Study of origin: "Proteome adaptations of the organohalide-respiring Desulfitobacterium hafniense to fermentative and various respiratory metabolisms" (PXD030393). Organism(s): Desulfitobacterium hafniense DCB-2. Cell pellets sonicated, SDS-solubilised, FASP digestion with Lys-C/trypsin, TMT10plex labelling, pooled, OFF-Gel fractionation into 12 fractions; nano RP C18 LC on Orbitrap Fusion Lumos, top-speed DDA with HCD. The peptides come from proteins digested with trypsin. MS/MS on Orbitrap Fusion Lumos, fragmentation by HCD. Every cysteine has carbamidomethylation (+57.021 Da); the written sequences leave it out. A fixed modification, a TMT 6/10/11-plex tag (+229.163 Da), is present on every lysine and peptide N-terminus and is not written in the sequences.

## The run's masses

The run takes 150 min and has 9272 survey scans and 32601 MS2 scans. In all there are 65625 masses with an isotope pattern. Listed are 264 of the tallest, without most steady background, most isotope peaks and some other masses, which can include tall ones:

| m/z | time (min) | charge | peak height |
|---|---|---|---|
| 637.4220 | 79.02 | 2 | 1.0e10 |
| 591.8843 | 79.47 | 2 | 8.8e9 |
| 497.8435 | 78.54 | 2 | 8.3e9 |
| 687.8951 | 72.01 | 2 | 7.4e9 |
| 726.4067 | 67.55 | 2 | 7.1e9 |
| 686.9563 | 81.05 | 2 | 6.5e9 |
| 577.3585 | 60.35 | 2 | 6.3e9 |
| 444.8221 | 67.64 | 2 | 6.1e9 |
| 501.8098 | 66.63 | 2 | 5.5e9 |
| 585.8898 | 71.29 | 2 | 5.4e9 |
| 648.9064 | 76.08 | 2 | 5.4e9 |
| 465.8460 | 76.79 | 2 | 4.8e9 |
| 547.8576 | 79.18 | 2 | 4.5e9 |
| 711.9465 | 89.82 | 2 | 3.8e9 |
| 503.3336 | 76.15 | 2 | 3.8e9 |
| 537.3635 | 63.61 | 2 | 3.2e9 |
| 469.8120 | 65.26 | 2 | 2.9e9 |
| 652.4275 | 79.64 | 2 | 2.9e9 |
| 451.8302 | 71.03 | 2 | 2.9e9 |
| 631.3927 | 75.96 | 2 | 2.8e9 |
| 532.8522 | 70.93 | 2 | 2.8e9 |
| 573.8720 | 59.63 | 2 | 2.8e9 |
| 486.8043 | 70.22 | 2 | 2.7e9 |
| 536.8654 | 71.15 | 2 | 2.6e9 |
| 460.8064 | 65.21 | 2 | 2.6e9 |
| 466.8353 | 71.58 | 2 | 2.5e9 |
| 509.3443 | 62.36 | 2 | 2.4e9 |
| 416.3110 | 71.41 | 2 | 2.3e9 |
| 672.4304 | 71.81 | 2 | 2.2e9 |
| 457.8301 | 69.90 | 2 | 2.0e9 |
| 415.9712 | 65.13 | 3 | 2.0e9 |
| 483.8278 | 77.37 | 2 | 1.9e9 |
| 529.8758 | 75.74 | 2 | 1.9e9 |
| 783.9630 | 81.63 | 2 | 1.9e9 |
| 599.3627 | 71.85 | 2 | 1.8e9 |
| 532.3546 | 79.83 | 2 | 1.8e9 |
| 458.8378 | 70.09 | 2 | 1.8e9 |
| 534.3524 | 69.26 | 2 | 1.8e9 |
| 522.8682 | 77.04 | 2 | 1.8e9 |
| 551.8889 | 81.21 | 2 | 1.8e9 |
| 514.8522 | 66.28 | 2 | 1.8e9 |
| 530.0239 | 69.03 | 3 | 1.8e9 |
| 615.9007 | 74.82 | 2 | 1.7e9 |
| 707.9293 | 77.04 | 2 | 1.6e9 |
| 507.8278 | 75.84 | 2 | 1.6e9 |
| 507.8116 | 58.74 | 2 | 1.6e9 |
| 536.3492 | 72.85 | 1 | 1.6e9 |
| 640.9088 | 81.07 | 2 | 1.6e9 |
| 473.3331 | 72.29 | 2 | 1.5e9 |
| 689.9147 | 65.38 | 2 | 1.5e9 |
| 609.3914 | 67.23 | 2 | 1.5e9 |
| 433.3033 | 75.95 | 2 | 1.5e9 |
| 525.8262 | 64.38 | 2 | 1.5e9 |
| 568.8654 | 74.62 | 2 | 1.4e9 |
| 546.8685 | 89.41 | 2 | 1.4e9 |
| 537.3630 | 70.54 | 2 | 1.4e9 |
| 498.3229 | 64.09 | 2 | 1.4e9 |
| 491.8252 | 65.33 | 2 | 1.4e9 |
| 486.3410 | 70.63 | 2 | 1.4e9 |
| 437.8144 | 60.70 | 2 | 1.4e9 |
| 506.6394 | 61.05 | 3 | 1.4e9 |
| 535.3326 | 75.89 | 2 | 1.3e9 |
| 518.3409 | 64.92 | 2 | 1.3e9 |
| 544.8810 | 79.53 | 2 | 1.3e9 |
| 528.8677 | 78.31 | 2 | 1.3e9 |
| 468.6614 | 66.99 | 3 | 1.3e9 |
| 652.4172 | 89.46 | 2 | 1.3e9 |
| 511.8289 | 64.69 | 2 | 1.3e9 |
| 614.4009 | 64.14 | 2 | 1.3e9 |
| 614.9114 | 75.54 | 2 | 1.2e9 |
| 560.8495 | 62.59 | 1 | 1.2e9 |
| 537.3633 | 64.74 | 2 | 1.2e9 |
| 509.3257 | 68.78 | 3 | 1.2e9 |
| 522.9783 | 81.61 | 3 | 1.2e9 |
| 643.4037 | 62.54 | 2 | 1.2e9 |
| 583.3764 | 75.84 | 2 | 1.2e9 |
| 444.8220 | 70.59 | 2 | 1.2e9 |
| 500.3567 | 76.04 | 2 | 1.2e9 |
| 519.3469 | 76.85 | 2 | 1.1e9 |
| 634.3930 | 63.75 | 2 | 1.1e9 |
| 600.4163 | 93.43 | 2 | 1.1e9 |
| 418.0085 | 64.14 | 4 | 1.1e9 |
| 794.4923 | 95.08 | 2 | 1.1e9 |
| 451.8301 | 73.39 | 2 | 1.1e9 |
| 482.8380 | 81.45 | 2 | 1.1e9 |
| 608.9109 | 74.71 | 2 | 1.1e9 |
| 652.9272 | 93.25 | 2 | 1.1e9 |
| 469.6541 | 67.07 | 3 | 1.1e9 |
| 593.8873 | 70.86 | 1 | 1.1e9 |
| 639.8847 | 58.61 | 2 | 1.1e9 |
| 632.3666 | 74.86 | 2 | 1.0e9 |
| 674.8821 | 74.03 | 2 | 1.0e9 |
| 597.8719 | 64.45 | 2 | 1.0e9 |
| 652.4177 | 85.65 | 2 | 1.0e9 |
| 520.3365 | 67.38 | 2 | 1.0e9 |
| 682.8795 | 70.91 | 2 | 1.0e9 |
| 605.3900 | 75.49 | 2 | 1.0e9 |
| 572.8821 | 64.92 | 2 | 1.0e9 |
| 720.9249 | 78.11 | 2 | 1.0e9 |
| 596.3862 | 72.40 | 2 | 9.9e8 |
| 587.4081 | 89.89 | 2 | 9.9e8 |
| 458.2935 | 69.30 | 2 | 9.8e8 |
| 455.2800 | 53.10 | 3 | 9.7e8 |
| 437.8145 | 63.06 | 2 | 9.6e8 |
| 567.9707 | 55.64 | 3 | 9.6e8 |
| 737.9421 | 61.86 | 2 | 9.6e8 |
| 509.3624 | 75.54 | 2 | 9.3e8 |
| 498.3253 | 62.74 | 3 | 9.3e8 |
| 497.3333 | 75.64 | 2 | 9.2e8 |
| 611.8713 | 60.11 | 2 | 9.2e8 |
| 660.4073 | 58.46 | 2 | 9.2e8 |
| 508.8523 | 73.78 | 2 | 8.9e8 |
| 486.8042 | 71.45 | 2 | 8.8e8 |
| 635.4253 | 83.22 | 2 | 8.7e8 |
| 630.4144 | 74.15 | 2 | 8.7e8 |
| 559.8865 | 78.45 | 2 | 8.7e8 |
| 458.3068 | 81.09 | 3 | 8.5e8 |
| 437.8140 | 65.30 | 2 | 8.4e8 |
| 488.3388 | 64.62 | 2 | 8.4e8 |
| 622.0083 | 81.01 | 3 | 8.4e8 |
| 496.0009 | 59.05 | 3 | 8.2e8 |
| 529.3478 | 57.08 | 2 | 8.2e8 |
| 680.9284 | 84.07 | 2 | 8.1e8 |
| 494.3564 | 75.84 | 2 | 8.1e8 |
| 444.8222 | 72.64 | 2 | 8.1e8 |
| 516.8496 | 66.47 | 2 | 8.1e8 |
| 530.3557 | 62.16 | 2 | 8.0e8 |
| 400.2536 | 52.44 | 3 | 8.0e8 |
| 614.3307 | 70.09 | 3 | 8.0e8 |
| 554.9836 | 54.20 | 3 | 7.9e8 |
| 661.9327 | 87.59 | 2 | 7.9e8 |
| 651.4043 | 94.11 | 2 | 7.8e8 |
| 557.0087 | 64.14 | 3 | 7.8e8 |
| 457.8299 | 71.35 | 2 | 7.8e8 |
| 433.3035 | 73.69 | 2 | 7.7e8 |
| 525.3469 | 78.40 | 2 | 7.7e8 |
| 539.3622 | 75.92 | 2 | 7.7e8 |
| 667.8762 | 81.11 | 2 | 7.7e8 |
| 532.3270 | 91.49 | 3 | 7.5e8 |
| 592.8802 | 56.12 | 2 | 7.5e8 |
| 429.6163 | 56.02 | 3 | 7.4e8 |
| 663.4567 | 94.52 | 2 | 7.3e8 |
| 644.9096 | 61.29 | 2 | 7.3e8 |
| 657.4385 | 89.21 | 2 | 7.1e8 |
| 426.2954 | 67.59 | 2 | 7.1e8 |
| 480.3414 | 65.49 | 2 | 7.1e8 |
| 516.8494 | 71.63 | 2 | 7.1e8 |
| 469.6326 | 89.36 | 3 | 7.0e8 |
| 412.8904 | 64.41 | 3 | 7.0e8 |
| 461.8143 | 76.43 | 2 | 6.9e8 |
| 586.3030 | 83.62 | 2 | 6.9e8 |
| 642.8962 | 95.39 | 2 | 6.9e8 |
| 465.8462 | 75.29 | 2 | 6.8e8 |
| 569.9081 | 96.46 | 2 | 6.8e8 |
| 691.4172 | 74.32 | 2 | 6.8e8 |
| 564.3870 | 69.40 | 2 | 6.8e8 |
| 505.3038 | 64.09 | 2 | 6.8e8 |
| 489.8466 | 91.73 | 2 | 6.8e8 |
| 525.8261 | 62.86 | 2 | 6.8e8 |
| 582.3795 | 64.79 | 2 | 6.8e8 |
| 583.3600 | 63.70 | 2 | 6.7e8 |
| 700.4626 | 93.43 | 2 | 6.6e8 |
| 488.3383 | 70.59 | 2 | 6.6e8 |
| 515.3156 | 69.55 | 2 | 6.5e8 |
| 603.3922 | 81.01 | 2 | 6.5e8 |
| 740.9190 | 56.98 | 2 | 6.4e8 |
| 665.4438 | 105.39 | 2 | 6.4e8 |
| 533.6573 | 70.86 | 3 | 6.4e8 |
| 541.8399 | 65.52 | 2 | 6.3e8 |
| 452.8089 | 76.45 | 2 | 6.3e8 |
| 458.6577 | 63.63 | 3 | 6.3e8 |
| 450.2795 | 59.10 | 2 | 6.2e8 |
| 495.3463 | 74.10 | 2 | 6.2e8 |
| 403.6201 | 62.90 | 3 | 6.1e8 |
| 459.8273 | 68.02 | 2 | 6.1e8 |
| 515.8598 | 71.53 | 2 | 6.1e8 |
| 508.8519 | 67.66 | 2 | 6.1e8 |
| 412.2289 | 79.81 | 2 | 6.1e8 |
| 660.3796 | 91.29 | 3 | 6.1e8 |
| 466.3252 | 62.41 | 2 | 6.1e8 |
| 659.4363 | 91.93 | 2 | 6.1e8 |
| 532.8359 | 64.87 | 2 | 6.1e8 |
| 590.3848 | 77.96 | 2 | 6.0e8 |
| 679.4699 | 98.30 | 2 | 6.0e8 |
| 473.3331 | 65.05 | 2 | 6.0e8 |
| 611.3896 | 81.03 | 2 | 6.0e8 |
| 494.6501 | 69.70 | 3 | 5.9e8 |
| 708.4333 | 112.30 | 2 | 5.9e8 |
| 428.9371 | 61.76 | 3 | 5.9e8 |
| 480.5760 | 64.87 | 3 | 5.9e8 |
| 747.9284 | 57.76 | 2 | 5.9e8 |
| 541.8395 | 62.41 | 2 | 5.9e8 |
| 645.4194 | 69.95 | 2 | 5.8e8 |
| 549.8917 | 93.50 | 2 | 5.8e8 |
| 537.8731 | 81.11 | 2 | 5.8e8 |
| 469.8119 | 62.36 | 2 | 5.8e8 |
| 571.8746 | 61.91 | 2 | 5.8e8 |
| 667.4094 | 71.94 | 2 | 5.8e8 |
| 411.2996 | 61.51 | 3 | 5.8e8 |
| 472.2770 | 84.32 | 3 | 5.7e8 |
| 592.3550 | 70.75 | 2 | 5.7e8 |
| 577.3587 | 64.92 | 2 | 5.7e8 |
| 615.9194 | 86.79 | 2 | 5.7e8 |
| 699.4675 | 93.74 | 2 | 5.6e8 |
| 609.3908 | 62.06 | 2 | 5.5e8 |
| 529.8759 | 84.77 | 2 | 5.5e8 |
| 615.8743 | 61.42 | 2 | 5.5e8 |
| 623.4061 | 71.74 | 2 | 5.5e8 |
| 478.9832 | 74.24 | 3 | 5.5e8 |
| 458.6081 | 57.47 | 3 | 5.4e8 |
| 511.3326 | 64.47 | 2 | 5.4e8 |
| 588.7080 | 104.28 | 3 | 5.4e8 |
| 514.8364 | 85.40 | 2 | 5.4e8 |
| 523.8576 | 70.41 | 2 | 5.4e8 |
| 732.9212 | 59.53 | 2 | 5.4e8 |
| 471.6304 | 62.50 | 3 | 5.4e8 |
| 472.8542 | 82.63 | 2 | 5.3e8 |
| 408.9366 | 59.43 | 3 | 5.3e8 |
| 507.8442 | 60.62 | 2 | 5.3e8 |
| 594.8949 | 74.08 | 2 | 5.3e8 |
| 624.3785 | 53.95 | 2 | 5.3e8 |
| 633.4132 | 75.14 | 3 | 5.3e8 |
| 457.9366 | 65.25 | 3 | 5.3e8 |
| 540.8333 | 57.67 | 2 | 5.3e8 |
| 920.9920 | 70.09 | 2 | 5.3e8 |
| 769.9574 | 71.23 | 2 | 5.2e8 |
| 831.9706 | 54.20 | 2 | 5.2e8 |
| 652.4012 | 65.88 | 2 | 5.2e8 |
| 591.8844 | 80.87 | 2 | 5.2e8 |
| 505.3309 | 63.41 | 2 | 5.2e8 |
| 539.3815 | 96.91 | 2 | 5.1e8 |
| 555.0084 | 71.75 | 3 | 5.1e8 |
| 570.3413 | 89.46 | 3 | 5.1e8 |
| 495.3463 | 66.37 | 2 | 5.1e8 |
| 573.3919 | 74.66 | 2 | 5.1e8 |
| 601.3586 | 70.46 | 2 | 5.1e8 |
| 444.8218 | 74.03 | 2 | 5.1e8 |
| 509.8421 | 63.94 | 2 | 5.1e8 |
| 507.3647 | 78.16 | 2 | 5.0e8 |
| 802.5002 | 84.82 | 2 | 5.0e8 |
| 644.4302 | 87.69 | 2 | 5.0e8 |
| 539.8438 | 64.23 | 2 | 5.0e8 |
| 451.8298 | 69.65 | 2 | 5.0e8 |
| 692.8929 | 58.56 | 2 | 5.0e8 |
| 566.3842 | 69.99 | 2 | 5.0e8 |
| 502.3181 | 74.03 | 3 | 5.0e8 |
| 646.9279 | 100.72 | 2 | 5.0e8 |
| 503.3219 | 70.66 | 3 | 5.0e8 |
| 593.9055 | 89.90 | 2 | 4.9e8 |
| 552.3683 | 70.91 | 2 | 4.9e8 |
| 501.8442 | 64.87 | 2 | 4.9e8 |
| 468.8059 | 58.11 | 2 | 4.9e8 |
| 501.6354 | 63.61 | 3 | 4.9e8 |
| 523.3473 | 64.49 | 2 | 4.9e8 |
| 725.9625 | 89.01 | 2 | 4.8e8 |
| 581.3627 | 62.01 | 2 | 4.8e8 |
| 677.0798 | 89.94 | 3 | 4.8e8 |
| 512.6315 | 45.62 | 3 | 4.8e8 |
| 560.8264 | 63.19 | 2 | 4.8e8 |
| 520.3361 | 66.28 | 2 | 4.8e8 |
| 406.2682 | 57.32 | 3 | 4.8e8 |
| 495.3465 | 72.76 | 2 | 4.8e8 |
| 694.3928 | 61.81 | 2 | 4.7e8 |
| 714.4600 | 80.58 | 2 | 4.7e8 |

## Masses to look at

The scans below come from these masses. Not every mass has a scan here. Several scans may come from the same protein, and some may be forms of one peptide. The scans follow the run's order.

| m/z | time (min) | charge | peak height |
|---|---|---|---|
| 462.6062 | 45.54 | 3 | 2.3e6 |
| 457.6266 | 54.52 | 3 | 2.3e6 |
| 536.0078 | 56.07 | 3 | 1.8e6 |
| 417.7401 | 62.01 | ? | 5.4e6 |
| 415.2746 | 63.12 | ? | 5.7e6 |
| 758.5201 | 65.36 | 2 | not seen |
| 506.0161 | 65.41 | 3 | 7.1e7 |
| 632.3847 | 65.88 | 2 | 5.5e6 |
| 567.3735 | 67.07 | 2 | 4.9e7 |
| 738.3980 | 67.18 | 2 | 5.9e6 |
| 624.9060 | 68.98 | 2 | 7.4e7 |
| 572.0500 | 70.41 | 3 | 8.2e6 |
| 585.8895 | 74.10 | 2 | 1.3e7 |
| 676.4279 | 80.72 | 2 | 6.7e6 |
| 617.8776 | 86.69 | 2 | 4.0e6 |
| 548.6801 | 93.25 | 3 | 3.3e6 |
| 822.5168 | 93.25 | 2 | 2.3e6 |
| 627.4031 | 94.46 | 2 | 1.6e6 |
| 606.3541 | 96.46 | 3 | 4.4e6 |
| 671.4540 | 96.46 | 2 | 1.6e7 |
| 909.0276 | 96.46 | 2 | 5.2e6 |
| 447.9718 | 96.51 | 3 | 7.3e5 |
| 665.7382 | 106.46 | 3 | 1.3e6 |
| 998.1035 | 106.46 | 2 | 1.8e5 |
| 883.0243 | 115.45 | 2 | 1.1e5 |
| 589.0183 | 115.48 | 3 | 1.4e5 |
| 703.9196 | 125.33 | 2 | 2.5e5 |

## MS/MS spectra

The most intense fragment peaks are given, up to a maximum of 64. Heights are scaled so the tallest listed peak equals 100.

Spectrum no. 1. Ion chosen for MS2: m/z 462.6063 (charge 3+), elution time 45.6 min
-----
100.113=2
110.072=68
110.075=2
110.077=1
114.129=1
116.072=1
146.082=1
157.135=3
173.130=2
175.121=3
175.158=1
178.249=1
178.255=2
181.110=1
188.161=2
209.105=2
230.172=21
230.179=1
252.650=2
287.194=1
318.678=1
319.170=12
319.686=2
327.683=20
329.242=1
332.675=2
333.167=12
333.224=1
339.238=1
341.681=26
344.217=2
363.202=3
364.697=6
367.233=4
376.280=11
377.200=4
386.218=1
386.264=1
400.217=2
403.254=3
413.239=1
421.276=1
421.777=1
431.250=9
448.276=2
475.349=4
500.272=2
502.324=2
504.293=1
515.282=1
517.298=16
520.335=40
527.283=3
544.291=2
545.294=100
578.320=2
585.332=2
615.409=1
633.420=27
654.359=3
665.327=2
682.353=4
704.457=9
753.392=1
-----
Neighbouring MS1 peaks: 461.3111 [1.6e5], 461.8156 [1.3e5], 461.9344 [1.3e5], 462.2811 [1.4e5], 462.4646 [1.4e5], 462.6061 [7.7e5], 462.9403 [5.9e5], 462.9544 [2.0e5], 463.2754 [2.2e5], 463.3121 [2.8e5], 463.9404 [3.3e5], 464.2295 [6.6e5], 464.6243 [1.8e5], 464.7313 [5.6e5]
Ranking:
  GGSNHAIGSK	99%
Source protein: Urocanate reductase (Dhaf_3782, B8FRN8)
Annotated peaks: {"110.072": "Imm-H", "181.110": "HA-CO internal", "209.105": "HA internal", "230.172": "cleaved tag", "287.194": "b1+", "332.675": "b5-H2O++", "333.167": "b5-NH3++", "341.681": "b5++", "344.217": "b2+", "376.280": "y1+", "377.200": "b6++", "403.254": "a3+", "413.239": "b3-H2O+", "431.250": "b3+", "502.324": "y3-H2O+", "517.298": "a4+", "520.335": "y3+", "527.283": "b4-H2O+", "545.294": "b4+", "615.409": "y4-H2O+", "633.420": "y4+", "654.359": "a5+", "665.327": "b5-NH3+", "682.353": "b5+", "704.457": "y5+", "753.392": "b6+"}

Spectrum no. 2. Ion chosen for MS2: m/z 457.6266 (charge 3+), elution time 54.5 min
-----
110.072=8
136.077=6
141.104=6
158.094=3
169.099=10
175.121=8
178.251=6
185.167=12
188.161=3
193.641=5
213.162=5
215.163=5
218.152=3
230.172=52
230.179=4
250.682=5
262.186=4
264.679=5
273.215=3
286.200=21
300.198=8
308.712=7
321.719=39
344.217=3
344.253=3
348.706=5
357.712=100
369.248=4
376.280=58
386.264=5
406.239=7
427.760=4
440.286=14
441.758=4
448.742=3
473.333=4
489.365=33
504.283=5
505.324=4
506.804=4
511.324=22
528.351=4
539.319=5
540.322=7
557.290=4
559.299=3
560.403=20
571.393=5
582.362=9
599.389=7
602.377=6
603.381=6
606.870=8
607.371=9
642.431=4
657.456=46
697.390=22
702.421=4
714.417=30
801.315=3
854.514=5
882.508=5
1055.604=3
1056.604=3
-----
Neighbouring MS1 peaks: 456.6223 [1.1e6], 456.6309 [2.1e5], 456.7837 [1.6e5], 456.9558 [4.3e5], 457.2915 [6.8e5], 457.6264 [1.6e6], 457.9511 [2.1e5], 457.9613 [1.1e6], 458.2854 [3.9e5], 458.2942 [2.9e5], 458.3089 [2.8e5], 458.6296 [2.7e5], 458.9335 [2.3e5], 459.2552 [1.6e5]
Ranking:
  RAAADPAIK	99%
Source protein: PEP-utilising protein mobile region (Dhaf_4241, B8FUH8)
Annotated peaks: {"141.104": "PA-CO internal", "169.099": "PA internal", "193.641": "b1++", "230.172": "cleaved tag", "264.679": "b3++", "300.198": "b4++", "348.706": "b5-H2O++", "357.712": "b5++", "376.280": "y1+", "406.239": "b6++", "440.286": "b2-NH3+", "441.758": "b7++", "489.365": "y2+", "511.324": "b3-NH3+", "528.351": "b3+", "560.403": "y3+", "571.393": "a4+", "582.362": "b4-NH3+", "599.389": "b4+", "657.456": "y4+", "697.390": "b5-NH3+", "714.417": "b5+", "854.514": "a7+", "882.508": "b7+"}

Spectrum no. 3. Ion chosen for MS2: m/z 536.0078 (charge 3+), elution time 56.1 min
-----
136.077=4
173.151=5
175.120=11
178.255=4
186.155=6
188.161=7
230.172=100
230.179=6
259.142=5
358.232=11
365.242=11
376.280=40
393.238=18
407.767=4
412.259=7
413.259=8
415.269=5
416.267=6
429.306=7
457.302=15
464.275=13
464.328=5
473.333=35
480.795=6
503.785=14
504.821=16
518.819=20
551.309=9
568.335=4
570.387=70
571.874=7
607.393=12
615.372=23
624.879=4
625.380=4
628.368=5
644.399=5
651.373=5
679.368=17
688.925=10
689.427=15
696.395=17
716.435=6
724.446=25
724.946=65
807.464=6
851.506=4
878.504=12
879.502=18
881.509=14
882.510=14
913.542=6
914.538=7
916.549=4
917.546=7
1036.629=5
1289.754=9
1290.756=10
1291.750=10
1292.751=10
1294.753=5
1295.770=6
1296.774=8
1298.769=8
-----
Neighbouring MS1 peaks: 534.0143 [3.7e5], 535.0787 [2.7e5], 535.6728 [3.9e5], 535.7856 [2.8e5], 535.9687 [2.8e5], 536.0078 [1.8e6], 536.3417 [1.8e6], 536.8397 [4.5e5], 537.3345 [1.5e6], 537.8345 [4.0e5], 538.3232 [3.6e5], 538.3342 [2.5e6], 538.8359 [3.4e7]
Ranking:
  YASQKPPK	99%
Source protein: Fumarate reductase/succinate dehydrogenase flavoprotein domain protein (Dhaf_0777, B8FWV5)
Annotated peaks: {"136.077": "Imm-Y", "230.172": "cleaved tag", "365.242": "a1+", "376.280": "y1+", "393.238": "b1+", "464.275": "b2+", "464.328": "y4++", "473.333": "y2+", "518.819": "b5++", "551.309": "b3+", "570.387": "y3+", "571.874": "y6++", "607.393": "y7++", "644.399": "ASQK internal", "651.373": "a4+", "679.368": "b4+", "1036.629": "b5+"}

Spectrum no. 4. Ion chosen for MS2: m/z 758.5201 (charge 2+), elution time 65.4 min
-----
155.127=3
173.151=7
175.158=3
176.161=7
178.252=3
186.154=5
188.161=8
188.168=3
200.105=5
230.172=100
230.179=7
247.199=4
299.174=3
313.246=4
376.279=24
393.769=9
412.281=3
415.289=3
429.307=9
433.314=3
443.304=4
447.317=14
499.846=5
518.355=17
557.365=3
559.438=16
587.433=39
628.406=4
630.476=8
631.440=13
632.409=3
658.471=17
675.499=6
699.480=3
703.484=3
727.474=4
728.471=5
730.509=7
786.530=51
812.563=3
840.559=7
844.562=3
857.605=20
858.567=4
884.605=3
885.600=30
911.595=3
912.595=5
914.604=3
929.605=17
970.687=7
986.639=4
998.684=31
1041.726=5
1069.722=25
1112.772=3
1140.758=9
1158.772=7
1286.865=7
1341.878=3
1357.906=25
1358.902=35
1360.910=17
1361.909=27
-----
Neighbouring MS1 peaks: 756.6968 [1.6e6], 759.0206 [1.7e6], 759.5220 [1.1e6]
Ranking:
  KAQVLAAK	99%
Source protein: Glycine--tRNA ligase beta subunit (glyS, B8FUJ0)
Annotated peaks: {"200.105": "AQ internal", "230.172": "cleaved tag", "299.174": "AQV internal", "376.279": "y1+", "429.307": "y2-H2O+", "443.304": "b4++", "447.317": "y2+", "499.846": "b5++", "518.355": "y3+", "559.438": "a1+", "587.433": "b1+", "630.476": "a2+", "631.440": "y4+", "658.471": "b2+", "730.509": "y5+", "786.530": "b3+", "857.605": "a4+", "858.567": "y6+", "885.600": "b4+", "929.605": "y7+", "970.687": "a5+", "998.684": "b5+", "1041.726": "a6+", "1069.722": "b6+", "1112.772": "a7+", "1140.758": "b7+"}

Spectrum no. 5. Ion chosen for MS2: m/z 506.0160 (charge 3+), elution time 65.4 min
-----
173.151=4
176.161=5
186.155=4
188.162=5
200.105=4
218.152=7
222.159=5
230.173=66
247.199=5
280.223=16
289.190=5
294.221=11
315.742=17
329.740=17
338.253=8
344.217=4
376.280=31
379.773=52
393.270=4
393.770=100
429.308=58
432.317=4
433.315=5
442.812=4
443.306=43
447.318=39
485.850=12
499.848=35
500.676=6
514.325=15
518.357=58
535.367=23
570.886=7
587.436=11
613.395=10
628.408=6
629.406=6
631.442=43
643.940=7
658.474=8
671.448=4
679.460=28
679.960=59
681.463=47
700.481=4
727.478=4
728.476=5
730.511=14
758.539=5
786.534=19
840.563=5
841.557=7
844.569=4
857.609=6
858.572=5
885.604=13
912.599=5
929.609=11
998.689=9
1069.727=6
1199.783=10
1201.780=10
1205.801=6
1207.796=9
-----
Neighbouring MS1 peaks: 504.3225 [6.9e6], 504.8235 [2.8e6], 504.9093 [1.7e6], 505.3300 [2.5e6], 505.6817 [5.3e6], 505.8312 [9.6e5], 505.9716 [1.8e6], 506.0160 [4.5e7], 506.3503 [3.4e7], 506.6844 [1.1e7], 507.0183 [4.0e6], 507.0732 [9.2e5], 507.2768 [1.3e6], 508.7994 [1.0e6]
Same neutral mass as scan 4, at another charge and at about the same time. The peaks in common include that scan's b6+, y1+, y2+, y3+, y4+, y5+, y6+ and y7+.
Ranking:
  KAQVLAAK	99%
Source protein: Glycine--tRNA ligase beta subunit (glyS, B8FUJ0)
Annotated peaks: {"200.105": "AQ internal", "230.173": "cleaved tag", "294.221": "b1++", "329.740": "b2++", "376.280": "y1+", "393.770": "b3++", "429.308": "y2-H2O+", "443.306": "b4++", "447.318": "y2+", "499.848": "b5++", "518.357": "y3+", "535.367": "b6++", "570.886": "b7++", "587.436": "b1+", "631.442": "y4+", "658.474": "b2+", "730.511": "y5+", "758.539": "a3+", "786.534": "b3+", "857.609": "a4+", "858.572": "y6+", "885.604": "b4+", "929.609": "y7+", "998.689": "b5+", "1069.727": "b6+"}

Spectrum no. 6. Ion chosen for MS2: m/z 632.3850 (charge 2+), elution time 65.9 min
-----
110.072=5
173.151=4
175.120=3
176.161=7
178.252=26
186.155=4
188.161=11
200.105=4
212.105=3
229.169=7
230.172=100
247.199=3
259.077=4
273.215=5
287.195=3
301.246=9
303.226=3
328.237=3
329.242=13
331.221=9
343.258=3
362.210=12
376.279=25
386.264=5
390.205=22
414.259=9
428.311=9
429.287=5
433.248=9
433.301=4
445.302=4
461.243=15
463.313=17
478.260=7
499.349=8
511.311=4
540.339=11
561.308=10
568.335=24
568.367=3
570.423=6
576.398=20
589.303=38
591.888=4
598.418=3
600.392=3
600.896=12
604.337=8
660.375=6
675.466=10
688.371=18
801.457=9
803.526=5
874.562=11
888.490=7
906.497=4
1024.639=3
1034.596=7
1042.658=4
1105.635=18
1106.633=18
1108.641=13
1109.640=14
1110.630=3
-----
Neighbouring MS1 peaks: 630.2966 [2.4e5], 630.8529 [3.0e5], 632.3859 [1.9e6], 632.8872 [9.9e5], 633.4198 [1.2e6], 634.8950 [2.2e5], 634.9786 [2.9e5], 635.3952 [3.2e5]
Ranking:
  CAQVLSK	99%
Source protein: Diadenylate cyclase (dacA, B8FX09)
Annotated peaks: {"230.172": "cleaved tag", "362.210": "a1+", "376.279": "y1+", "390.205": "b1+", "433.248": "a2+", "445.302": "y2-H2O+", "461.243": "b2+", "463.313": "y2+", "561.308": "a3+", "576.398": "y3+", "589.303": "b3+", "660.375": "a4+", "675.466": "y4+", "688.371": "b4+", "801.457": "b5+", "803.526": "y5+", "874.562": "y6+", "888.490": "b6+"}

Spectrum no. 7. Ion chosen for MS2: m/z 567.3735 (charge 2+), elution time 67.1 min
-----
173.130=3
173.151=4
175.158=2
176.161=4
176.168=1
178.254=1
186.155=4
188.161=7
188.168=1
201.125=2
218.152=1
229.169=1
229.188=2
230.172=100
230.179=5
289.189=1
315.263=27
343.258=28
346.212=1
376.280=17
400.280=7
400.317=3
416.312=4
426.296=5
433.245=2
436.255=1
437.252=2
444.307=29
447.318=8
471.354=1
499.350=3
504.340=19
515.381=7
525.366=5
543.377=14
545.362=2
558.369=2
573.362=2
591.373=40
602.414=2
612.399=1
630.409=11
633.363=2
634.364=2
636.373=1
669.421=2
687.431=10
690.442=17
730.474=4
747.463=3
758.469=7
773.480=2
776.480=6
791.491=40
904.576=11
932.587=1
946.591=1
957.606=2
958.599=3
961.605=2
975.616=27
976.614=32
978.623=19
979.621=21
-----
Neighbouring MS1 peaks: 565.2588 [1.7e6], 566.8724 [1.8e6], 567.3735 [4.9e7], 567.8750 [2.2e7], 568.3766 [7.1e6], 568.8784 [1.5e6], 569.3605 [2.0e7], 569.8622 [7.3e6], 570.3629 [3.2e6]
Ranking:
  ITVSGAK	99%
Source protein: UDP-N-acetylglucosamine 1-carboxyvinyltransferase (murA, B8FZ31)
Annotated peaks: {"173.130": "TV-CO internal", "201.125": "TV internal", "230.172": "cleaved tag", "315.263": "a1+", "343.258": "b1+", "376.280": "y1+", "416.312": "a2+", "426.296": "b2-H2O+", "444.307": "b2+", "447.318": "y2+", "504.340": "y3+", "515.381": "a3+", "525.366": "b3-H2O+", "543.377": "b3+", "558.369": "p-H2O++", "573.362": "y4-H2O+", "591.373": "y4+", "602.414": "a4+", "612.399": "b4-H2O+", "630.409": "b4+", "669.421": "b5-H2O+", "687.431": "b5+", "690.442": "y5+", "730.474": "a6+", "758.469": "b6+", "773.480": "y6-H2O+", "791.491": "y6+"}

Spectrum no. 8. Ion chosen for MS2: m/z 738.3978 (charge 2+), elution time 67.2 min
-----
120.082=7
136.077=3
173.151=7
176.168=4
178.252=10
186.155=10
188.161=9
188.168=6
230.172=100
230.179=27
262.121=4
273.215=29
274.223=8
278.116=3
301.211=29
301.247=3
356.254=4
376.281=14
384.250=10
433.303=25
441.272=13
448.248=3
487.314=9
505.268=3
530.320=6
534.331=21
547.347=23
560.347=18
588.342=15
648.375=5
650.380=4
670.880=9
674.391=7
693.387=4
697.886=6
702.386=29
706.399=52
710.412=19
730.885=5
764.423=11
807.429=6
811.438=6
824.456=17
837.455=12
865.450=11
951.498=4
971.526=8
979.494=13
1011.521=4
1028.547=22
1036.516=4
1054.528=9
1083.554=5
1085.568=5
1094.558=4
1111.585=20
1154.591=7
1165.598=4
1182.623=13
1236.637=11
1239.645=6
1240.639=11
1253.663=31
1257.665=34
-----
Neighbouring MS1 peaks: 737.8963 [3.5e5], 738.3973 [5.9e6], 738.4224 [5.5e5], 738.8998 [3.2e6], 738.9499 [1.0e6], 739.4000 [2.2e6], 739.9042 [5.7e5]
Ranking:
  AM(+15.99)GFNYNGK	99%
Source protein: Diaminopimelate decarboxylase (lysA, B8G0D4)
Annotated peaks: {"120.082": "Imm-F", "136.077": "Imm-Y", "230.172": "cleaved tag", "273.215": "a1+", "301.211": "b1+", "376.281": "y1+", "384.250": "b2-CH4SO+", "433.303": "y2+", "441.272": "b3-CH4SO+", "448.248": "b2+", "505.268": "b3+", "530.320": "y3-NH3+", "547.347": "y3+", "588.342": "b4-CH4SO+", "693.387": "y4-NH3+", "702.386": "b5-CH4SO+", "706.399": "p-CH4SO++", "710.412": "y4+", "807.429": "y5-NH3+", "824.456": "y5+", "865.450": "b6-CH4SO+", "971.526": "y6+", "979.494": "b7-CH4SO+", "1011.521": "y7-NH3+", "1028.547": "y7+", "1036.516": "b8-CH4SO+", "1111.585": "y8-CH4SO+"}

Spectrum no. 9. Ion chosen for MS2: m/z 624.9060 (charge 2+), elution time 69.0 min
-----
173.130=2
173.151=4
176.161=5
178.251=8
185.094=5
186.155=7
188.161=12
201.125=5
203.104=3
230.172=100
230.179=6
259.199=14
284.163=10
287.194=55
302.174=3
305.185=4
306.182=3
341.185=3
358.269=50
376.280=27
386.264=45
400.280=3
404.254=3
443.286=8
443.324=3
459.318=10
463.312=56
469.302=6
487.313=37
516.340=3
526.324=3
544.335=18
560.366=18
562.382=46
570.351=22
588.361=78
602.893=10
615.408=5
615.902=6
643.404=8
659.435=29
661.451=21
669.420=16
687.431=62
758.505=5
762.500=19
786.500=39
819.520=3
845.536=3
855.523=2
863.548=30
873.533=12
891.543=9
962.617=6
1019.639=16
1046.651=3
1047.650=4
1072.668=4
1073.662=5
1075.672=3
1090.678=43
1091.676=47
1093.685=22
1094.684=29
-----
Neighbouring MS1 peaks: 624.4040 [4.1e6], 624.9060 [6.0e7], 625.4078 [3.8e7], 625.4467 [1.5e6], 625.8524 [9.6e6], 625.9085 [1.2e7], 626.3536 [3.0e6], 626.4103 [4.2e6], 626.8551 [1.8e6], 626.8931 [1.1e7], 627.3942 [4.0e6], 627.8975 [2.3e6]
Ranking:
  GVTTVVSK	99%
Source protein: Pantothenate synthetase (panC, B8FZE0)
Annotated peaks: {"173.130": "VT-CO internal", "185.094": "TT-H2O internal", "201.125": "VT internal", "203.104": "TT internal", "230.172": "cleaved tag", "259.199": "a1+", "284.163": "VTT-H2O internal", "287.194": "b1+", "302.174": "VTT internal", "358.269": "a2+", "376.280": "y1+", "386.264": "b2+", "459.318": "a3+", "463.312": "y2+", "469.302": "b3-H2O+", "487.313": "b3+", "560.366": "a4+", "562.382": "y3+", "570.351": "b4-H2O+", "588.361": "b4+", "615.902": "p-H2O++", "659.435": "a5+", "661.451": "y4+", "669.420": "b5-H2O+", "687.431": "b5+", "758.505": "a6+", "762.500": "y5+", "786.500": "b6+", "845.536": "y6-H2O+", "855.523": "b7-H2O+", "863.548": "y6+", "873.533": "b7+", "962.617": "y7+"}

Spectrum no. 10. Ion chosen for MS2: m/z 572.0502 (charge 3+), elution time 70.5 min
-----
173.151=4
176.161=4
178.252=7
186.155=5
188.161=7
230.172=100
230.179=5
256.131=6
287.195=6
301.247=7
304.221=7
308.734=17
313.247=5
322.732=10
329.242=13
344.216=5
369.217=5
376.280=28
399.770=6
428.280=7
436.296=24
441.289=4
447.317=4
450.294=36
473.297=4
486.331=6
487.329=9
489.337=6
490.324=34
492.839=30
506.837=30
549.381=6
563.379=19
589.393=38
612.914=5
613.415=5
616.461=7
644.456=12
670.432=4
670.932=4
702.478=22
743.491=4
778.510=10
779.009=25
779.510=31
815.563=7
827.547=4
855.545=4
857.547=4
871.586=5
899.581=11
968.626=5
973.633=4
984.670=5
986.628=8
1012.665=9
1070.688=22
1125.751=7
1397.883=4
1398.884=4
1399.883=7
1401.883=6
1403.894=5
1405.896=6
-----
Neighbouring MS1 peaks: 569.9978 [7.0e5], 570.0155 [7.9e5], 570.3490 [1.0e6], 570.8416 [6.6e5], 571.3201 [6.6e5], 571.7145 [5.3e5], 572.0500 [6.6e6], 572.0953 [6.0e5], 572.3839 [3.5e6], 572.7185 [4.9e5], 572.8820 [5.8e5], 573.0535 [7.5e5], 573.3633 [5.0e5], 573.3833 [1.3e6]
Ranking:
  GKPGTIIVNK	99%
Source protein: Fumarate reductase/succinate dehydrogenase flavoprotein domain protein (Dhaf_0777, B8FWV5)
Annotated peaks: {"230.172": "cleaved tag", "256.131": "PGT internal", "287.195": "b1+", "322.732": "b2++", "369.217": "PGTI internal", "376.280": "y1+", "399.770": "b4++", "441.289": "b5-H2O++", "450.294": "b5++", "473.297": "y2-NH3+", "490.324": "y2+", "506.837": "b6++", "563.379": "b7++", "589.393": "y3+", "612.914": "b8++", "613.415": "b8++ isotope", "616.461": "a2+", "644.456": "b2+", "702.478": "y4+", "815.563": "y5+", "871.586": "a5+", "899.581": "b5+", "973.633": "y7+", "984.670": "a6+", "1012.665": "b6+", "1070.688": "y8+", "1125.751": "b7+"}

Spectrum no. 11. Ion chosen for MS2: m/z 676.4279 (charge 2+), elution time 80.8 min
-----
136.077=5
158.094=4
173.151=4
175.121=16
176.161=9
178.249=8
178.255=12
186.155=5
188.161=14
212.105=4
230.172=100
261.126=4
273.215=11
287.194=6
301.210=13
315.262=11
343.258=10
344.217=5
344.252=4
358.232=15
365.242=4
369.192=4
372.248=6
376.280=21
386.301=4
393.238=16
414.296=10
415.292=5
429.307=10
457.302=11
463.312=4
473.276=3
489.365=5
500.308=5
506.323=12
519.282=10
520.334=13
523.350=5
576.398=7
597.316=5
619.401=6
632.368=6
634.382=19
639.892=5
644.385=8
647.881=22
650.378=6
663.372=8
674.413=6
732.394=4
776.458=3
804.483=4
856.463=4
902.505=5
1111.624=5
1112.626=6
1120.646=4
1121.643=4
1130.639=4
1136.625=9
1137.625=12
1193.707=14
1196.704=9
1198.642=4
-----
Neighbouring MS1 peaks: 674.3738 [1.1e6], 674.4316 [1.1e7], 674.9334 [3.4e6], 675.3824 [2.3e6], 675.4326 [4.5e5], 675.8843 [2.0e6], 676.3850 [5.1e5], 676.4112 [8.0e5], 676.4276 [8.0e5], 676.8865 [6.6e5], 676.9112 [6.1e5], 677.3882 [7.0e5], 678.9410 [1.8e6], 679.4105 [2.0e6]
Ranking: unknown

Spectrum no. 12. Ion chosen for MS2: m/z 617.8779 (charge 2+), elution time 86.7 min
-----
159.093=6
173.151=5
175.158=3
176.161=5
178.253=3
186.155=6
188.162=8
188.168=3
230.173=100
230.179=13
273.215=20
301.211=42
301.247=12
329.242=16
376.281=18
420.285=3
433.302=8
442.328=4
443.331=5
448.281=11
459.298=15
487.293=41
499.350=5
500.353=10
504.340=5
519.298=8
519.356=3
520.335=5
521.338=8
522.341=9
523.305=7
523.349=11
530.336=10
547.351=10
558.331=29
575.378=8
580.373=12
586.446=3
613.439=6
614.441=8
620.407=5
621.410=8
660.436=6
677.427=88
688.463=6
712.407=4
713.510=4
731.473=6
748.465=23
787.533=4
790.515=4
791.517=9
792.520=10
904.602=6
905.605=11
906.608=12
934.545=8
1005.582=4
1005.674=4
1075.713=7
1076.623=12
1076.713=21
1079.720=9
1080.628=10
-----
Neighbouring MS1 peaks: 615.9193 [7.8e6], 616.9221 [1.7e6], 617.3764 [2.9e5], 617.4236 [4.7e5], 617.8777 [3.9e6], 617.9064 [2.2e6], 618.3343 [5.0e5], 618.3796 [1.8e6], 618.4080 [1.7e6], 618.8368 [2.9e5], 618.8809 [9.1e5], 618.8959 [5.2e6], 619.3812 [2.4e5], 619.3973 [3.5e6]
Ranking:
  AWAPGFK	99%
Source protein: Diaminopimelate decarboxylase (lysA, B8G0D4)
Annotated peaks: {"159.093": "Imm-W", "230.173": "cleaved tag", "273.215": "a1+", "301.211": "b1+", "376.281": "y1+", "459.298": "a2+", "487.293": "b2+", "523.349": "y2+", "530.336": "a3+", "558.331": "b3+", "580.373": "y3+", "677.427": "y4+", "712.407": "b5+", "748.465": "y5+", "934.545": "y6+"}

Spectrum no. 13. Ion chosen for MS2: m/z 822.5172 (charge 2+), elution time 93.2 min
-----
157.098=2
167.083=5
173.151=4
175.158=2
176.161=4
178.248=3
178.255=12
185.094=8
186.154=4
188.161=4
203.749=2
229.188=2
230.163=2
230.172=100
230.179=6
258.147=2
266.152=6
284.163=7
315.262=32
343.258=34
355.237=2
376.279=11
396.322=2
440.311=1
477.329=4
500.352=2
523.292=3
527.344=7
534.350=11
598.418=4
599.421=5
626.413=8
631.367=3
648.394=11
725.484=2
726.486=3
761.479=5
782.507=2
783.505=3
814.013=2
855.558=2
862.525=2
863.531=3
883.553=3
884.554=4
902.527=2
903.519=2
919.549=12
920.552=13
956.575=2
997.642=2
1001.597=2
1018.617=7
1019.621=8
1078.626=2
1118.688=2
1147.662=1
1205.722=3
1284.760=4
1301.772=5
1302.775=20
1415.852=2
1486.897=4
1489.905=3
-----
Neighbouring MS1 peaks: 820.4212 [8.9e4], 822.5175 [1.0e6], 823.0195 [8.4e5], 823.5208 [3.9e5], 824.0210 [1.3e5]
Ranking:
  LPSVVGTINGTK	99%
Source protein: PEP-utilising protein mobile region (Dhaf_4241, B8FUH8)
Annotated peaks: {"230.172": "cleaved tag", "258.147": "VGT internal", "266.152": "PSV-H2O internal", "284.163": "PSV internal", "315.262": "a1+", "343.258": "b1+", "376.279": "y1+", "440.311": "b2+", "477.329": "y2+", "527.344": "b3+", "534.350": "y3+", "598.418": "a4+", "626.413": "b4+", "631.367": "y4-NH3+", "648.394": "y4+", "725.484": "b5+", "761.479": "y5+", "782.507": "b6+", "855.558": "a7+", "862.525": "y6+", "883.553": "b7+", "902.527": "y7-NH3+", "919.549": "y7+", "920.552": "y7+ isotope", "1001.597": "y8-NH3+", "1018.617": "y8+", "1019.621": "y8+ isotope", "1301.772": "y11+"}

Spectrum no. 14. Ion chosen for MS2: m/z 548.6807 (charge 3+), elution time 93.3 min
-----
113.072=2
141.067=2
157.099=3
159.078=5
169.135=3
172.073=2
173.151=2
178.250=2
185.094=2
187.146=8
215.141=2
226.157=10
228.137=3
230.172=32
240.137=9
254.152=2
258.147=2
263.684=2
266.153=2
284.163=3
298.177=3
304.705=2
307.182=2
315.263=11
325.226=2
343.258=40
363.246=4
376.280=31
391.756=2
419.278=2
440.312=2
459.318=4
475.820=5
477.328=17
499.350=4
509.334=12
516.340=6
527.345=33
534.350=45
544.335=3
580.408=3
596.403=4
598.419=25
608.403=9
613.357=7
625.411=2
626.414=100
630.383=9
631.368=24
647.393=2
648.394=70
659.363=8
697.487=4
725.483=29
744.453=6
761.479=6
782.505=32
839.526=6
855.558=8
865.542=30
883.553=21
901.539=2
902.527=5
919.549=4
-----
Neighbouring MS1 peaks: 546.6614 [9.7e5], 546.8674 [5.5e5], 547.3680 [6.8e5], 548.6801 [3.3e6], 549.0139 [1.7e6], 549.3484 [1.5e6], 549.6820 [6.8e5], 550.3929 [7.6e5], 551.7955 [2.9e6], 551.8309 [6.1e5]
The same neutral mass as scan 13, in a different charge state and at about the same time. Shared peaks include that scan's b6+, b7+, y1+, y2+, y3+, y4+, y5+ and y7+.
Ranking:
  LPSVVGTINGTK	99%
Source protein: PEP-utilising protein mobile region (Dhaf_4241, B8FUH8)
Annotated peaks: {"141.067": "GT-H2O internal", "157.099": "VG internal", "159.078": "GT internal", "172.073": "NG internal", "185.094": "PS internal", "187.146": "TI-CO internal", "215.141": "TI internal", "228.137": "IN internal", "230.172": "cleaved tag", "240.137": "VGT-H2O internal", "258.147": "VGT internal", "266.153": "PSV-H2O internal", "284.163": "PSV internal", "315.263": "a1+", "343.258": "b1+", "376.280": "y1+", "440.312": "b2+", "459.318": "y2-H2O+", "477.328": "y2+", "499.350": "a3+", "509.334": "b3-H2O+", "516.340": "y3-H2O+", "527.345": "b3+", "534.350": "y3+", "598.419": "a4+", "608.403": "b4-H2O+", "626.414": "b4+", "630.383": "y4-H2O+", "631.368": "y4-NH3+", "648.394": "y4+", "697.487": "a5+", "725.483": "b5+", "744.453": "y5-NH3+", "761.479": "y5+", "782.505": "b6+", "855.558": "a7+", "865.542": "b7-H2O+", "883.553": "b7+", "901.539": "y7-H2O+", "902.527": "y7-NH3+", "919.549": "y7+"}

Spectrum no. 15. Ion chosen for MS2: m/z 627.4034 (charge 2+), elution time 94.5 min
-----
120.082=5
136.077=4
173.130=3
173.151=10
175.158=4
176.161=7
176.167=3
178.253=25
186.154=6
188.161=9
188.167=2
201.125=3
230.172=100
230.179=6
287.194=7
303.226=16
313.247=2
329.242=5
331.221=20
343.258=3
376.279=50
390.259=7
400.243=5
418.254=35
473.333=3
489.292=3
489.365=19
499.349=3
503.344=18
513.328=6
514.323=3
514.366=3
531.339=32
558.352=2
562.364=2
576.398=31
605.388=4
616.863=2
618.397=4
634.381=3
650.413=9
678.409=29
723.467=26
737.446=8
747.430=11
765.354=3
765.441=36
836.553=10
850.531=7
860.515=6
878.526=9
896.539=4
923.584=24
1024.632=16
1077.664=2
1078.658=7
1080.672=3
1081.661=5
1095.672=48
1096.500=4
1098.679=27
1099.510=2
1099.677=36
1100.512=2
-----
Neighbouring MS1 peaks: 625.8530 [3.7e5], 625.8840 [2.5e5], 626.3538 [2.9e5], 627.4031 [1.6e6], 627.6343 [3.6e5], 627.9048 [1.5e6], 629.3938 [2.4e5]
Ranking:
  TSLFSIK	99%
Source protein: Transcriptional regulator, GntR family (Dhaf_1606, B8FPD0)
Annotated peaks: {"120.082": "Imm-F", "173.130": "SL-CO internal", "201.125": "SL internal", "230.172": "cleaved tag", "303.226": "a1+", "331.221": "b1+", "376.279": "y1+", "390.259": "a2+", "400.243": "b2-H2O+", "418.254": "b2+", "489.365": "y2+", "503.344": "a3+", "513.328": "b3-H2O+", "531.339": "b3+", "576.398": "y3+", "618.397": "p-H2O++", "650.413": "a4+", "678.409": "b4+", "723.467": "y4+", "737.446": "a5+", "747.430": "b5-H2O+", "765.441": "b5+", "836.553": "y5+", "850.531": "a6+", "860.515": "b6-H2O+", "878.526": "b6+", "923.584": "y6+"}

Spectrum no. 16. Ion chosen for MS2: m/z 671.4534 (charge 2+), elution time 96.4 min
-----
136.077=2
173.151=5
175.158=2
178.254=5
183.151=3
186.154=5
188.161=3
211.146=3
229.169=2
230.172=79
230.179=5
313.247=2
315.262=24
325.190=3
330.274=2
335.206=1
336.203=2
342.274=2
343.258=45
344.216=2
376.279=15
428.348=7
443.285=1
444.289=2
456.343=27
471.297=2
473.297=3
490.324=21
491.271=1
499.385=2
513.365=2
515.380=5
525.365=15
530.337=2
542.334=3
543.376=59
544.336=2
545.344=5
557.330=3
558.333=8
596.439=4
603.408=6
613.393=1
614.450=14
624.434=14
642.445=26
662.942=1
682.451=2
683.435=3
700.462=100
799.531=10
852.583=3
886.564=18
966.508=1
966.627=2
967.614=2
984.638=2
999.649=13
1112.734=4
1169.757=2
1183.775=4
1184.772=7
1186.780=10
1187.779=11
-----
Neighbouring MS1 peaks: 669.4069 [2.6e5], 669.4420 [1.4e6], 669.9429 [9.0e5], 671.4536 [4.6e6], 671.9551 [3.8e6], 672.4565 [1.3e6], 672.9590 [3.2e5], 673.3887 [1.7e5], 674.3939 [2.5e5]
Ranking:
  LISVPLNK	99%
Source protein: Methyl-accepting chemotaxis sensory transducer (Dhaf_1610, B8FPD3)
Annotated peaks: {"183.151": "PL-CO internal", "211.146": "PL internal", "230.172": "cleaved tag", "315.262": "a1+", "325.190": "PLN internal", "343.258": "b1+", "376.279": "y1+", "428.348": "a2+", "456.343": "b2+", "473.297": "y2-NH3+", "490.324": "y2+", "515.380": "a3+", "525.365": "b3-H2O+", "543.376": "b3+", "603.408": "y3+", "614.450": "a4+", "624.434": "b4-H2O+", "642.445": "b4+", "662.942": "p-NH3++", "682.451": "y4-H2O+", "683.435": "y4-NH3+", "700.462": "y4+", "799.531": "y5+", "852.583": "b6+", "886.564": "y6+", "966.627": "b7+", "999.649": "y7+"}

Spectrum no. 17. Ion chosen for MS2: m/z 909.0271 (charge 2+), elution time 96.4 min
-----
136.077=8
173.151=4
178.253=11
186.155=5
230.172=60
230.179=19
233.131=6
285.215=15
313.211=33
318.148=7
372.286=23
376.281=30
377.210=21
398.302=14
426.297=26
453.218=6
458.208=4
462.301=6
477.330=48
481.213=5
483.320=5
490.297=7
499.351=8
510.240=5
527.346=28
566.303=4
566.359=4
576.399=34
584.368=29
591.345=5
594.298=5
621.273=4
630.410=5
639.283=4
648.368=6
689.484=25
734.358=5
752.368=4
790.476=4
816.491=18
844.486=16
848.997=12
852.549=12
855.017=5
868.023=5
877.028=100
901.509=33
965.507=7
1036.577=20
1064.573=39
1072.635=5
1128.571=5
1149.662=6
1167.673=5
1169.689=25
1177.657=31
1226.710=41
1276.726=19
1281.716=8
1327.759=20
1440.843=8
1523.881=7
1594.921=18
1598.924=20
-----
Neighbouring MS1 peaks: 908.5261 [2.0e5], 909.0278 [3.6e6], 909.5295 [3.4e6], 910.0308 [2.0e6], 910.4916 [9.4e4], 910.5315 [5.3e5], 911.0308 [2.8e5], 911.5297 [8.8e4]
Ranking:
  M(+15.99)ITGPYGYLVTK	99%
Source protein: Diaminopimelate decarboxylase (lysA, B8G0D4)
Annotated peaks: {"136.077": "Imm-Y", "230.172": "cleaved tag", "318.148": "GPY internal", "376.281": "y1+", "377.210": "b1+", "426.297": "b2-CH4SO+", "462.301": "a2+", "477.330": "y2+", "481.213": "PYGY internal", "490.297": "b2+", "527.346": "b3-CH4SO+", "576.399": "y3+", "584.368": "b4-CH4SO+", "591.345": "b3+", "594.298": "PYGYL internal", "648.368": "b4+", "689.484": "y4+", "844.486": "b6-CH4SO+", "852.549": "y5+", "877.028": "p-CH4SO++", "901.509": "b7-CH4SO+", "965.507": "b7+", "1064.573": "b8-CH4SO+", "1072.635": "y7+", "1128.571": "b8+", "1169.689": "y8+", "1177.657": "b9-CH4SO+", "1226.710": "y9+", "1276.726": "b10-CH4SO+", "1327.759": "y10+", "1440.843": "y11+"}

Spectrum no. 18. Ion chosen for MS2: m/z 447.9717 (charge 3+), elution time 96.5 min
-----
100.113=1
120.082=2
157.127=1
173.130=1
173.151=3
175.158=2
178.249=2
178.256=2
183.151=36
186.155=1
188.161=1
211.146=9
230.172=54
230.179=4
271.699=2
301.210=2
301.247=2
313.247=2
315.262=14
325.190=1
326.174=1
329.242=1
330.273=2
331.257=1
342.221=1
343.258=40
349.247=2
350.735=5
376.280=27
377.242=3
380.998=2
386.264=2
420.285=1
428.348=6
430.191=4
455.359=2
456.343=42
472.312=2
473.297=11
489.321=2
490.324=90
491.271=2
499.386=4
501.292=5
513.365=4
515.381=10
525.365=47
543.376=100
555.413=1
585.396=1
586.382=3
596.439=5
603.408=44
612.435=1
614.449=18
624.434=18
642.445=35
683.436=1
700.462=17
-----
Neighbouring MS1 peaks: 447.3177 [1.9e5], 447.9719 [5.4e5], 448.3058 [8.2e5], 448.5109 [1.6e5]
Same neutral mass as scan 16, in a different charge state and at about the same time. The peaks in common include scan 16's b1+, b2+, b3+, b4+, y1+, y2+, y3+ and y4+.
Ranking:
  LISVPLNK	99%
Source protein: Methyl-accepting chemotaxis sensory transducer (Dhaf_1610, B8FPD3)
Annotated peaks: {"183.151": "PL-CO internal", "211.146": "PL internal", "230.172": "cleaved tag", "315.262": "a1+", "325.190": "PLN internal", "342.221": "y4-NH3++", "343.258": "b1+", "350.735": "y4++", "376.280": "y1+", "428.348": "a2+", "456.343": "b2+", "472.312": "y2-H2O+", "473.297": "y2-NH3+", "490.324": "y2+", "515.381": "a3+", "525.365": "b3-H2O+", "543.376": "b3+", "585.396": "y3-H2O+", "586.382": "y3-NH3+", "603.408": "y3+", "614.449": "a4+", "624.434": "b4-H2O+", "642.445": "b4+", "683.436": "y4-NH3+", "700.462": "y4+"}

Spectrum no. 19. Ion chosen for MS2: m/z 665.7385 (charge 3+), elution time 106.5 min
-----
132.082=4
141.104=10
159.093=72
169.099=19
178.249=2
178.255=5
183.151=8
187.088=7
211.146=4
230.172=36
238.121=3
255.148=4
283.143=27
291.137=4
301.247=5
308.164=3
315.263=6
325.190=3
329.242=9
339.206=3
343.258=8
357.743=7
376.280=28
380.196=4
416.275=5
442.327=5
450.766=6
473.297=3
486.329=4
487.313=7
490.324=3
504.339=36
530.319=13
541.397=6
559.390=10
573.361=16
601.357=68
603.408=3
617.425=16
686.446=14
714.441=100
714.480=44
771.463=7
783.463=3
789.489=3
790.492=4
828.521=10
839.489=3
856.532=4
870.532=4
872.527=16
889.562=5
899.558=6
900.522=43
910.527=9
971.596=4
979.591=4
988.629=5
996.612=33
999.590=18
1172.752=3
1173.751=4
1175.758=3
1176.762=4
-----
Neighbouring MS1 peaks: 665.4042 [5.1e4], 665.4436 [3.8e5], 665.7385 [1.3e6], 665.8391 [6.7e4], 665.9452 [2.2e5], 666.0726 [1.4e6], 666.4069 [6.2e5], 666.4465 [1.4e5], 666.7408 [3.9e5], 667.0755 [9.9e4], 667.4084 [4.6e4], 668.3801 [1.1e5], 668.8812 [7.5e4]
Ranking:
  VSGGALWVPANPLQK	99%
Source protein: Fumarate reductase/succinate dehydrogenase flavoprotein domain protein (Dhaf_0777, B8FWV5)
Annotated peaks: {"141.104": "PA-CO internal", "159.093": "Imm-W", "169.099": "PA internal", "183.151": "PL-CO internal", "211.146": "PL internal", "230.172": "cleaved tag", "283.143": "PAN internal", "301.247": "a1+", "325.190": "NPL internal", "329.242": "b1+", "339.206": "PLQ internal", "357.743": "y4++", "376.280": "y1+", "380.196": "PANP internal", "416.275": "b2+", "473.297": "b3+", "486.329": "y2-H2O+", "487.313": "y2-NH3+", "504.339": "y2+", "530.319": "b4+", "573.361": "a5+", "601.357": "b5+", "617.425": "y3+", "686.446": "a6+", "714.441": "b6+", "714.480": "y4+", "828.521": "y5+", "872.527": "a7+", "899.558": "y6+", "900.522": "b7+", "971.596": "a8+", "979.591": "y7-NH3+", "996.612": "y7+", "999.590": "b8+"}

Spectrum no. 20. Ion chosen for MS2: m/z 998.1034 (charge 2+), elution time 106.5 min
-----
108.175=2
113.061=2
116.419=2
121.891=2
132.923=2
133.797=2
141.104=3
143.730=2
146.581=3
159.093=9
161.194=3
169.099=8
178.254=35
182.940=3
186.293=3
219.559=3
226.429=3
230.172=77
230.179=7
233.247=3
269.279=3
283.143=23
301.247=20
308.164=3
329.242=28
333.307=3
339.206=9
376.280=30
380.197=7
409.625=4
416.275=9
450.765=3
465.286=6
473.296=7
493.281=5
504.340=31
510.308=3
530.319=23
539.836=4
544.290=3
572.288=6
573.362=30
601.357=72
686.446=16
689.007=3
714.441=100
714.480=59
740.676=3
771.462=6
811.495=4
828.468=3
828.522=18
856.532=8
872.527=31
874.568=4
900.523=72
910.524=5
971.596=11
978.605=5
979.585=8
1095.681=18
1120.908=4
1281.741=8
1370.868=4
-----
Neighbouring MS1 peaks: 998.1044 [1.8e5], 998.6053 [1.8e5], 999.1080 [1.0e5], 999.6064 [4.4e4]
Same neutral mass as scan 19, at another charge and at about the same time. The peaks in common include scan 19's b4+, b5+, b6+, b7+, y1+, y2+, y4+ and y5+.
Ranking:
  VSGGALWVPANPLQK	99%
Source protein: Fumarate reductase/succinate dehydrogenase flavoprotein domain protein (Dhaf_0777, B8FWV5)
Annotated peaks: {"141.104": "PA-CO internal", "159.093": "Imm-W", "169.099": "PA internal", "230.172": "cleaved tag", "283.143": "PAN internal", "301.247": "a1+", "329.242": "b1+", "339.206": "PLQ internal", "376.280": "y1+", "380.197": "PANP internal", "416.275": "b2+", "473.296": "b3+", "493.281": "PANPL internal", "504.340": "y2+", "530.319": "b4+", "539.836": "y8-NH3++", "573.362": "a5+", "601.357": "b5+", "686.446": "a6+", "714.441": "b6+", "714.480": "y4+", "811.495": "y5-NH3+", "828.522": "y5+", "872.527": "a7+", "900.523": "b7+", "979.585": "y7-NH3+", "1095.681": "y8+"}

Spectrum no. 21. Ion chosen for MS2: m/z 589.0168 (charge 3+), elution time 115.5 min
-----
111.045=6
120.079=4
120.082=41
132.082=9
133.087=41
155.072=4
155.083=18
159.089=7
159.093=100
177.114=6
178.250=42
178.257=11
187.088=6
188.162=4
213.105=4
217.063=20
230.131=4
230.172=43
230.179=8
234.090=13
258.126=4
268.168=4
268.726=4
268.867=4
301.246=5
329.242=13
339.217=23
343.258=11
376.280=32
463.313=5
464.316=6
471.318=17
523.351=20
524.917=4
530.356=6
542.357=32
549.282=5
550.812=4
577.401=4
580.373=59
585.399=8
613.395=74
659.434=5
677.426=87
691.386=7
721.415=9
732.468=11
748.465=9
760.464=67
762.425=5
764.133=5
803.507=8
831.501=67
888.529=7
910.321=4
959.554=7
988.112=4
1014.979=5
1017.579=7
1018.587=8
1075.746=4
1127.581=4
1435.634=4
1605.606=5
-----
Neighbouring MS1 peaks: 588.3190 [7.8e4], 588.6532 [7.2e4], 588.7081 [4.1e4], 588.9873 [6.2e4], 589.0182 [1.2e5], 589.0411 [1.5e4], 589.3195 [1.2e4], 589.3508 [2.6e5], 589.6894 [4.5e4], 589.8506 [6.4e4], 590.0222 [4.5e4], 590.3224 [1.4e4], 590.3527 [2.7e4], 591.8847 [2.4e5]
Against scan 12, this peptide measures about 530.29 Da heavier. The peaks in common include that scan's y1+, y2+, y3+, y4+ and y5+. Shifted by that mass: scan 12's b1+ to 831.501 (b6+ here), b2+ to 1017.579 (b7+ here).
Ranking:
  LQAAFAWAPGFK	99%
Source protein: Diaminopimelate decarboxylase (lysA, B8G0D4)
Annotated peaks: {"120.082": "Imm-F", "155.083": "PG internal", "159.093": "Imm-W", "230.131": "AW-CO internal", "230.172": "cleaved tag", "258.126": "AW internal", "339.217": "y4++", "343.258": "b1+", "376.280": "y1+", "471.318": "b2+", "523.351": "y2+", "542.357": "b3+", "580.373": "y3+", "585.399": "a4+", "613.395": "b4+", "677.426": "y4+", "732.468": "a5+", "748.465": "y5+", "760.464": "b5+", "803.507": "a6+", "831.501": "b6+", "1017.579": "b7+", "1018.587": "b7+ isotope"}

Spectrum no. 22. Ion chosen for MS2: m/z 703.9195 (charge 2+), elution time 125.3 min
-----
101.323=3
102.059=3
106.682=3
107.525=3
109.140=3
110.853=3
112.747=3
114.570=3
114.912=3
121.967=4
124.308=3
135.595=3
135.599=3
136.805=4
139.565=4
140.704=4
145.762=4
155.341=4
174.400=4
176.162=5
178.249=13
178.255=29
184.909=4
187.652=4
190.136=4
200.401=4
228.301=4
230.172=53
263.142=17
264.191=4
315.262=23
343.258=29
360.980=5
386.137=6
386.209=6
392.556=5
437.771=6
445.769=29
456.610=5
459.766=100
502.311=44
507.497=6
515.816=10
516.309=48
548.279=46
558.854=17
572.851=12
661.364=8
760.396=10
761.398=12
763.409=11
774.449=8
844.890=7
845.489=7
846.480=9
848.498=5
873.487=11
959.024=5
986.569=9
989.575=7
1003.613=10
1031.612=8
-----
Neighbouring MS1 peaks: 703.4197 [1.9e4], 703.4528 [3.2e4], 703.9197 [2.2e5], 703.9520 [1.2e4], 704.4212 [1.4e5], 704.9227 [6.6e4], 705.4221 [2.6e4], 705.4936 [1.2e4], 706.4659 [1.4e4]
Ranking: no reliable match

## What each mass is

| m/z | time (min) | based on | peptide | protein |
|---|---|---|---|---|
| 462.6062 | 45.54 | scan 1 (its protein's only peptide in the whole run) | GGSNHAIGSK | Urocanate reductase (B8FRN8) (rests on one peptide) |
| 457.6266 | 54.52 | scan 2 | RAAADPAIK | PEP-utilising protein mobile region (B8FUH8) |
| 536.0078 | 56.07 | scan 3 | YASQKPPK | Fumarate reductase/succinate dehydrogenase flavoprotein domain protein (B8FWV5) |
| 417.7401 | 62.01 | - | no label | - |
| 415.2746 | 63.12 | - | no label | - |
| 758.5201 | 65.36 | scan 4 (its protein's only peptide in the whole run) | KAQVLAAK | glyS (rests on one peptide) |
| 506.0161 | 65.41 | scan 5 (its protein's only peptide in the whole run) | KAQVLAAK | glyS (rests on one peptide) |
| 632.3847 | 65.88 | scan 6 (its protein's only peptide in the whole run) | CAQVLSK | dacA (rests on one peptide) |
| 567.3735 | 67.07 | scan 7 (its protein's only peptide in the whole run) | ITVSGAK | murA (rests on one peptide) |
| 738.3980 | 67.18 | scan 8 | AM(+15.99)GFNYNGK | lysA |
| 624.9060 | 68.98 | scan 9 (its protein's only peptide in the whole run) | GVTTVVSK | panC (rests on one peptide) |
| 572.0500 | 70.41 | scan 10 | GKPGTIIVNK | Fumarate reductase/succinate dehydrogenase flavoprotein domain protein (B8FWV5) |
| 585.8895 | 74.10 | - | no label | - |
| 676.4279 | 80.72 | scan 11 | no label | - |
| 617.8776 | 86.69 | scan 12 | AWAPGFK | lysA |
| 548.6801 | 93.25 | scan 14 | LPSVVGTINGTK | PEP-utilising protein mobile region (B8FUH8) |
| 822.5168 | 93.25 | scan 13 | LPSVVGTINGTK | PEP-utilising protein mobile region (B8FUH8) |
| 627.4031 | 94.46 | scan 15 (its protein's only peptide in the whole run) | TSLFSIK | Transcriptional regulator, GntR family (B8FPD0) (rests on one peptide) |
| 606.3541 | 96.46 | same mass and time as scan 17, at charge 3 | M(+15.99)ITGPYGYLVTK | lysA |
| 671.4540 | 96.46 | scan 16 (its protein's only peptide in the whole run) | LISVPLNK | Methyl-accepting chemotaxis sensory transducer (B8FPD3) (rests on one peptide) |
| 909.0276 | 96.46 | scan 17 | M(+15.99)ITGPYGYLVTK | lysA |
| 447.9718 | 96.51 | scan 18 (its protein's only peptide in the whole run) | LISVPLNK | Methyl-accepting chemotaxis sensory transducer (B8FPD3) (rests on one peptide) |
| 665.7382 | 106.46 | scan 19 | VSGGALWVPANPLQK | Fumarate reductase/succinate dehydrogenase flavoprotein domain protein (B8FWV5) |
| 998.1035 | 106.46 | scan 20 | VSGGALWVPANPLQK | Fumarate reductase/succinate dehydrogenase flavoprotein domain protein (B8FWV5) |
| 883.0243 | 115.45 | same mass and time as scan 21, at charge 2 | LQAAFAWAPGFK | lysA |
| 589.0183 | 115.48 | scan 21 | LQAAFAWAPGFK | lysA |
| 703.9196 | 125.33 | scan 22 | no label | - |

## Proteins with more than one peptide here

- Scans 2, 13 and 14: 2 peptides of PEP-utilising protein mobile region (Dhaf_4241, B8FUH8). These scans cover residues 213-221 and 528-539 of its 560 residues.
- Scans 3, 10, 19 and 20: 3 peptides of Fumarate reductase/succinate dehydrogenase flavoprotein domain protein (Dhaf_0777, B8FWV5). These scans cover residues 91-105, 342-351 and 442-449 of its 566 residues.
- Scans 8, 12, 17 and 21: 4 peptides of Diaminopimelate decarboxylase (lysA, B8G0D4). These scans cover residues 39-50, 276-287 and 373-381 of its 416 residues.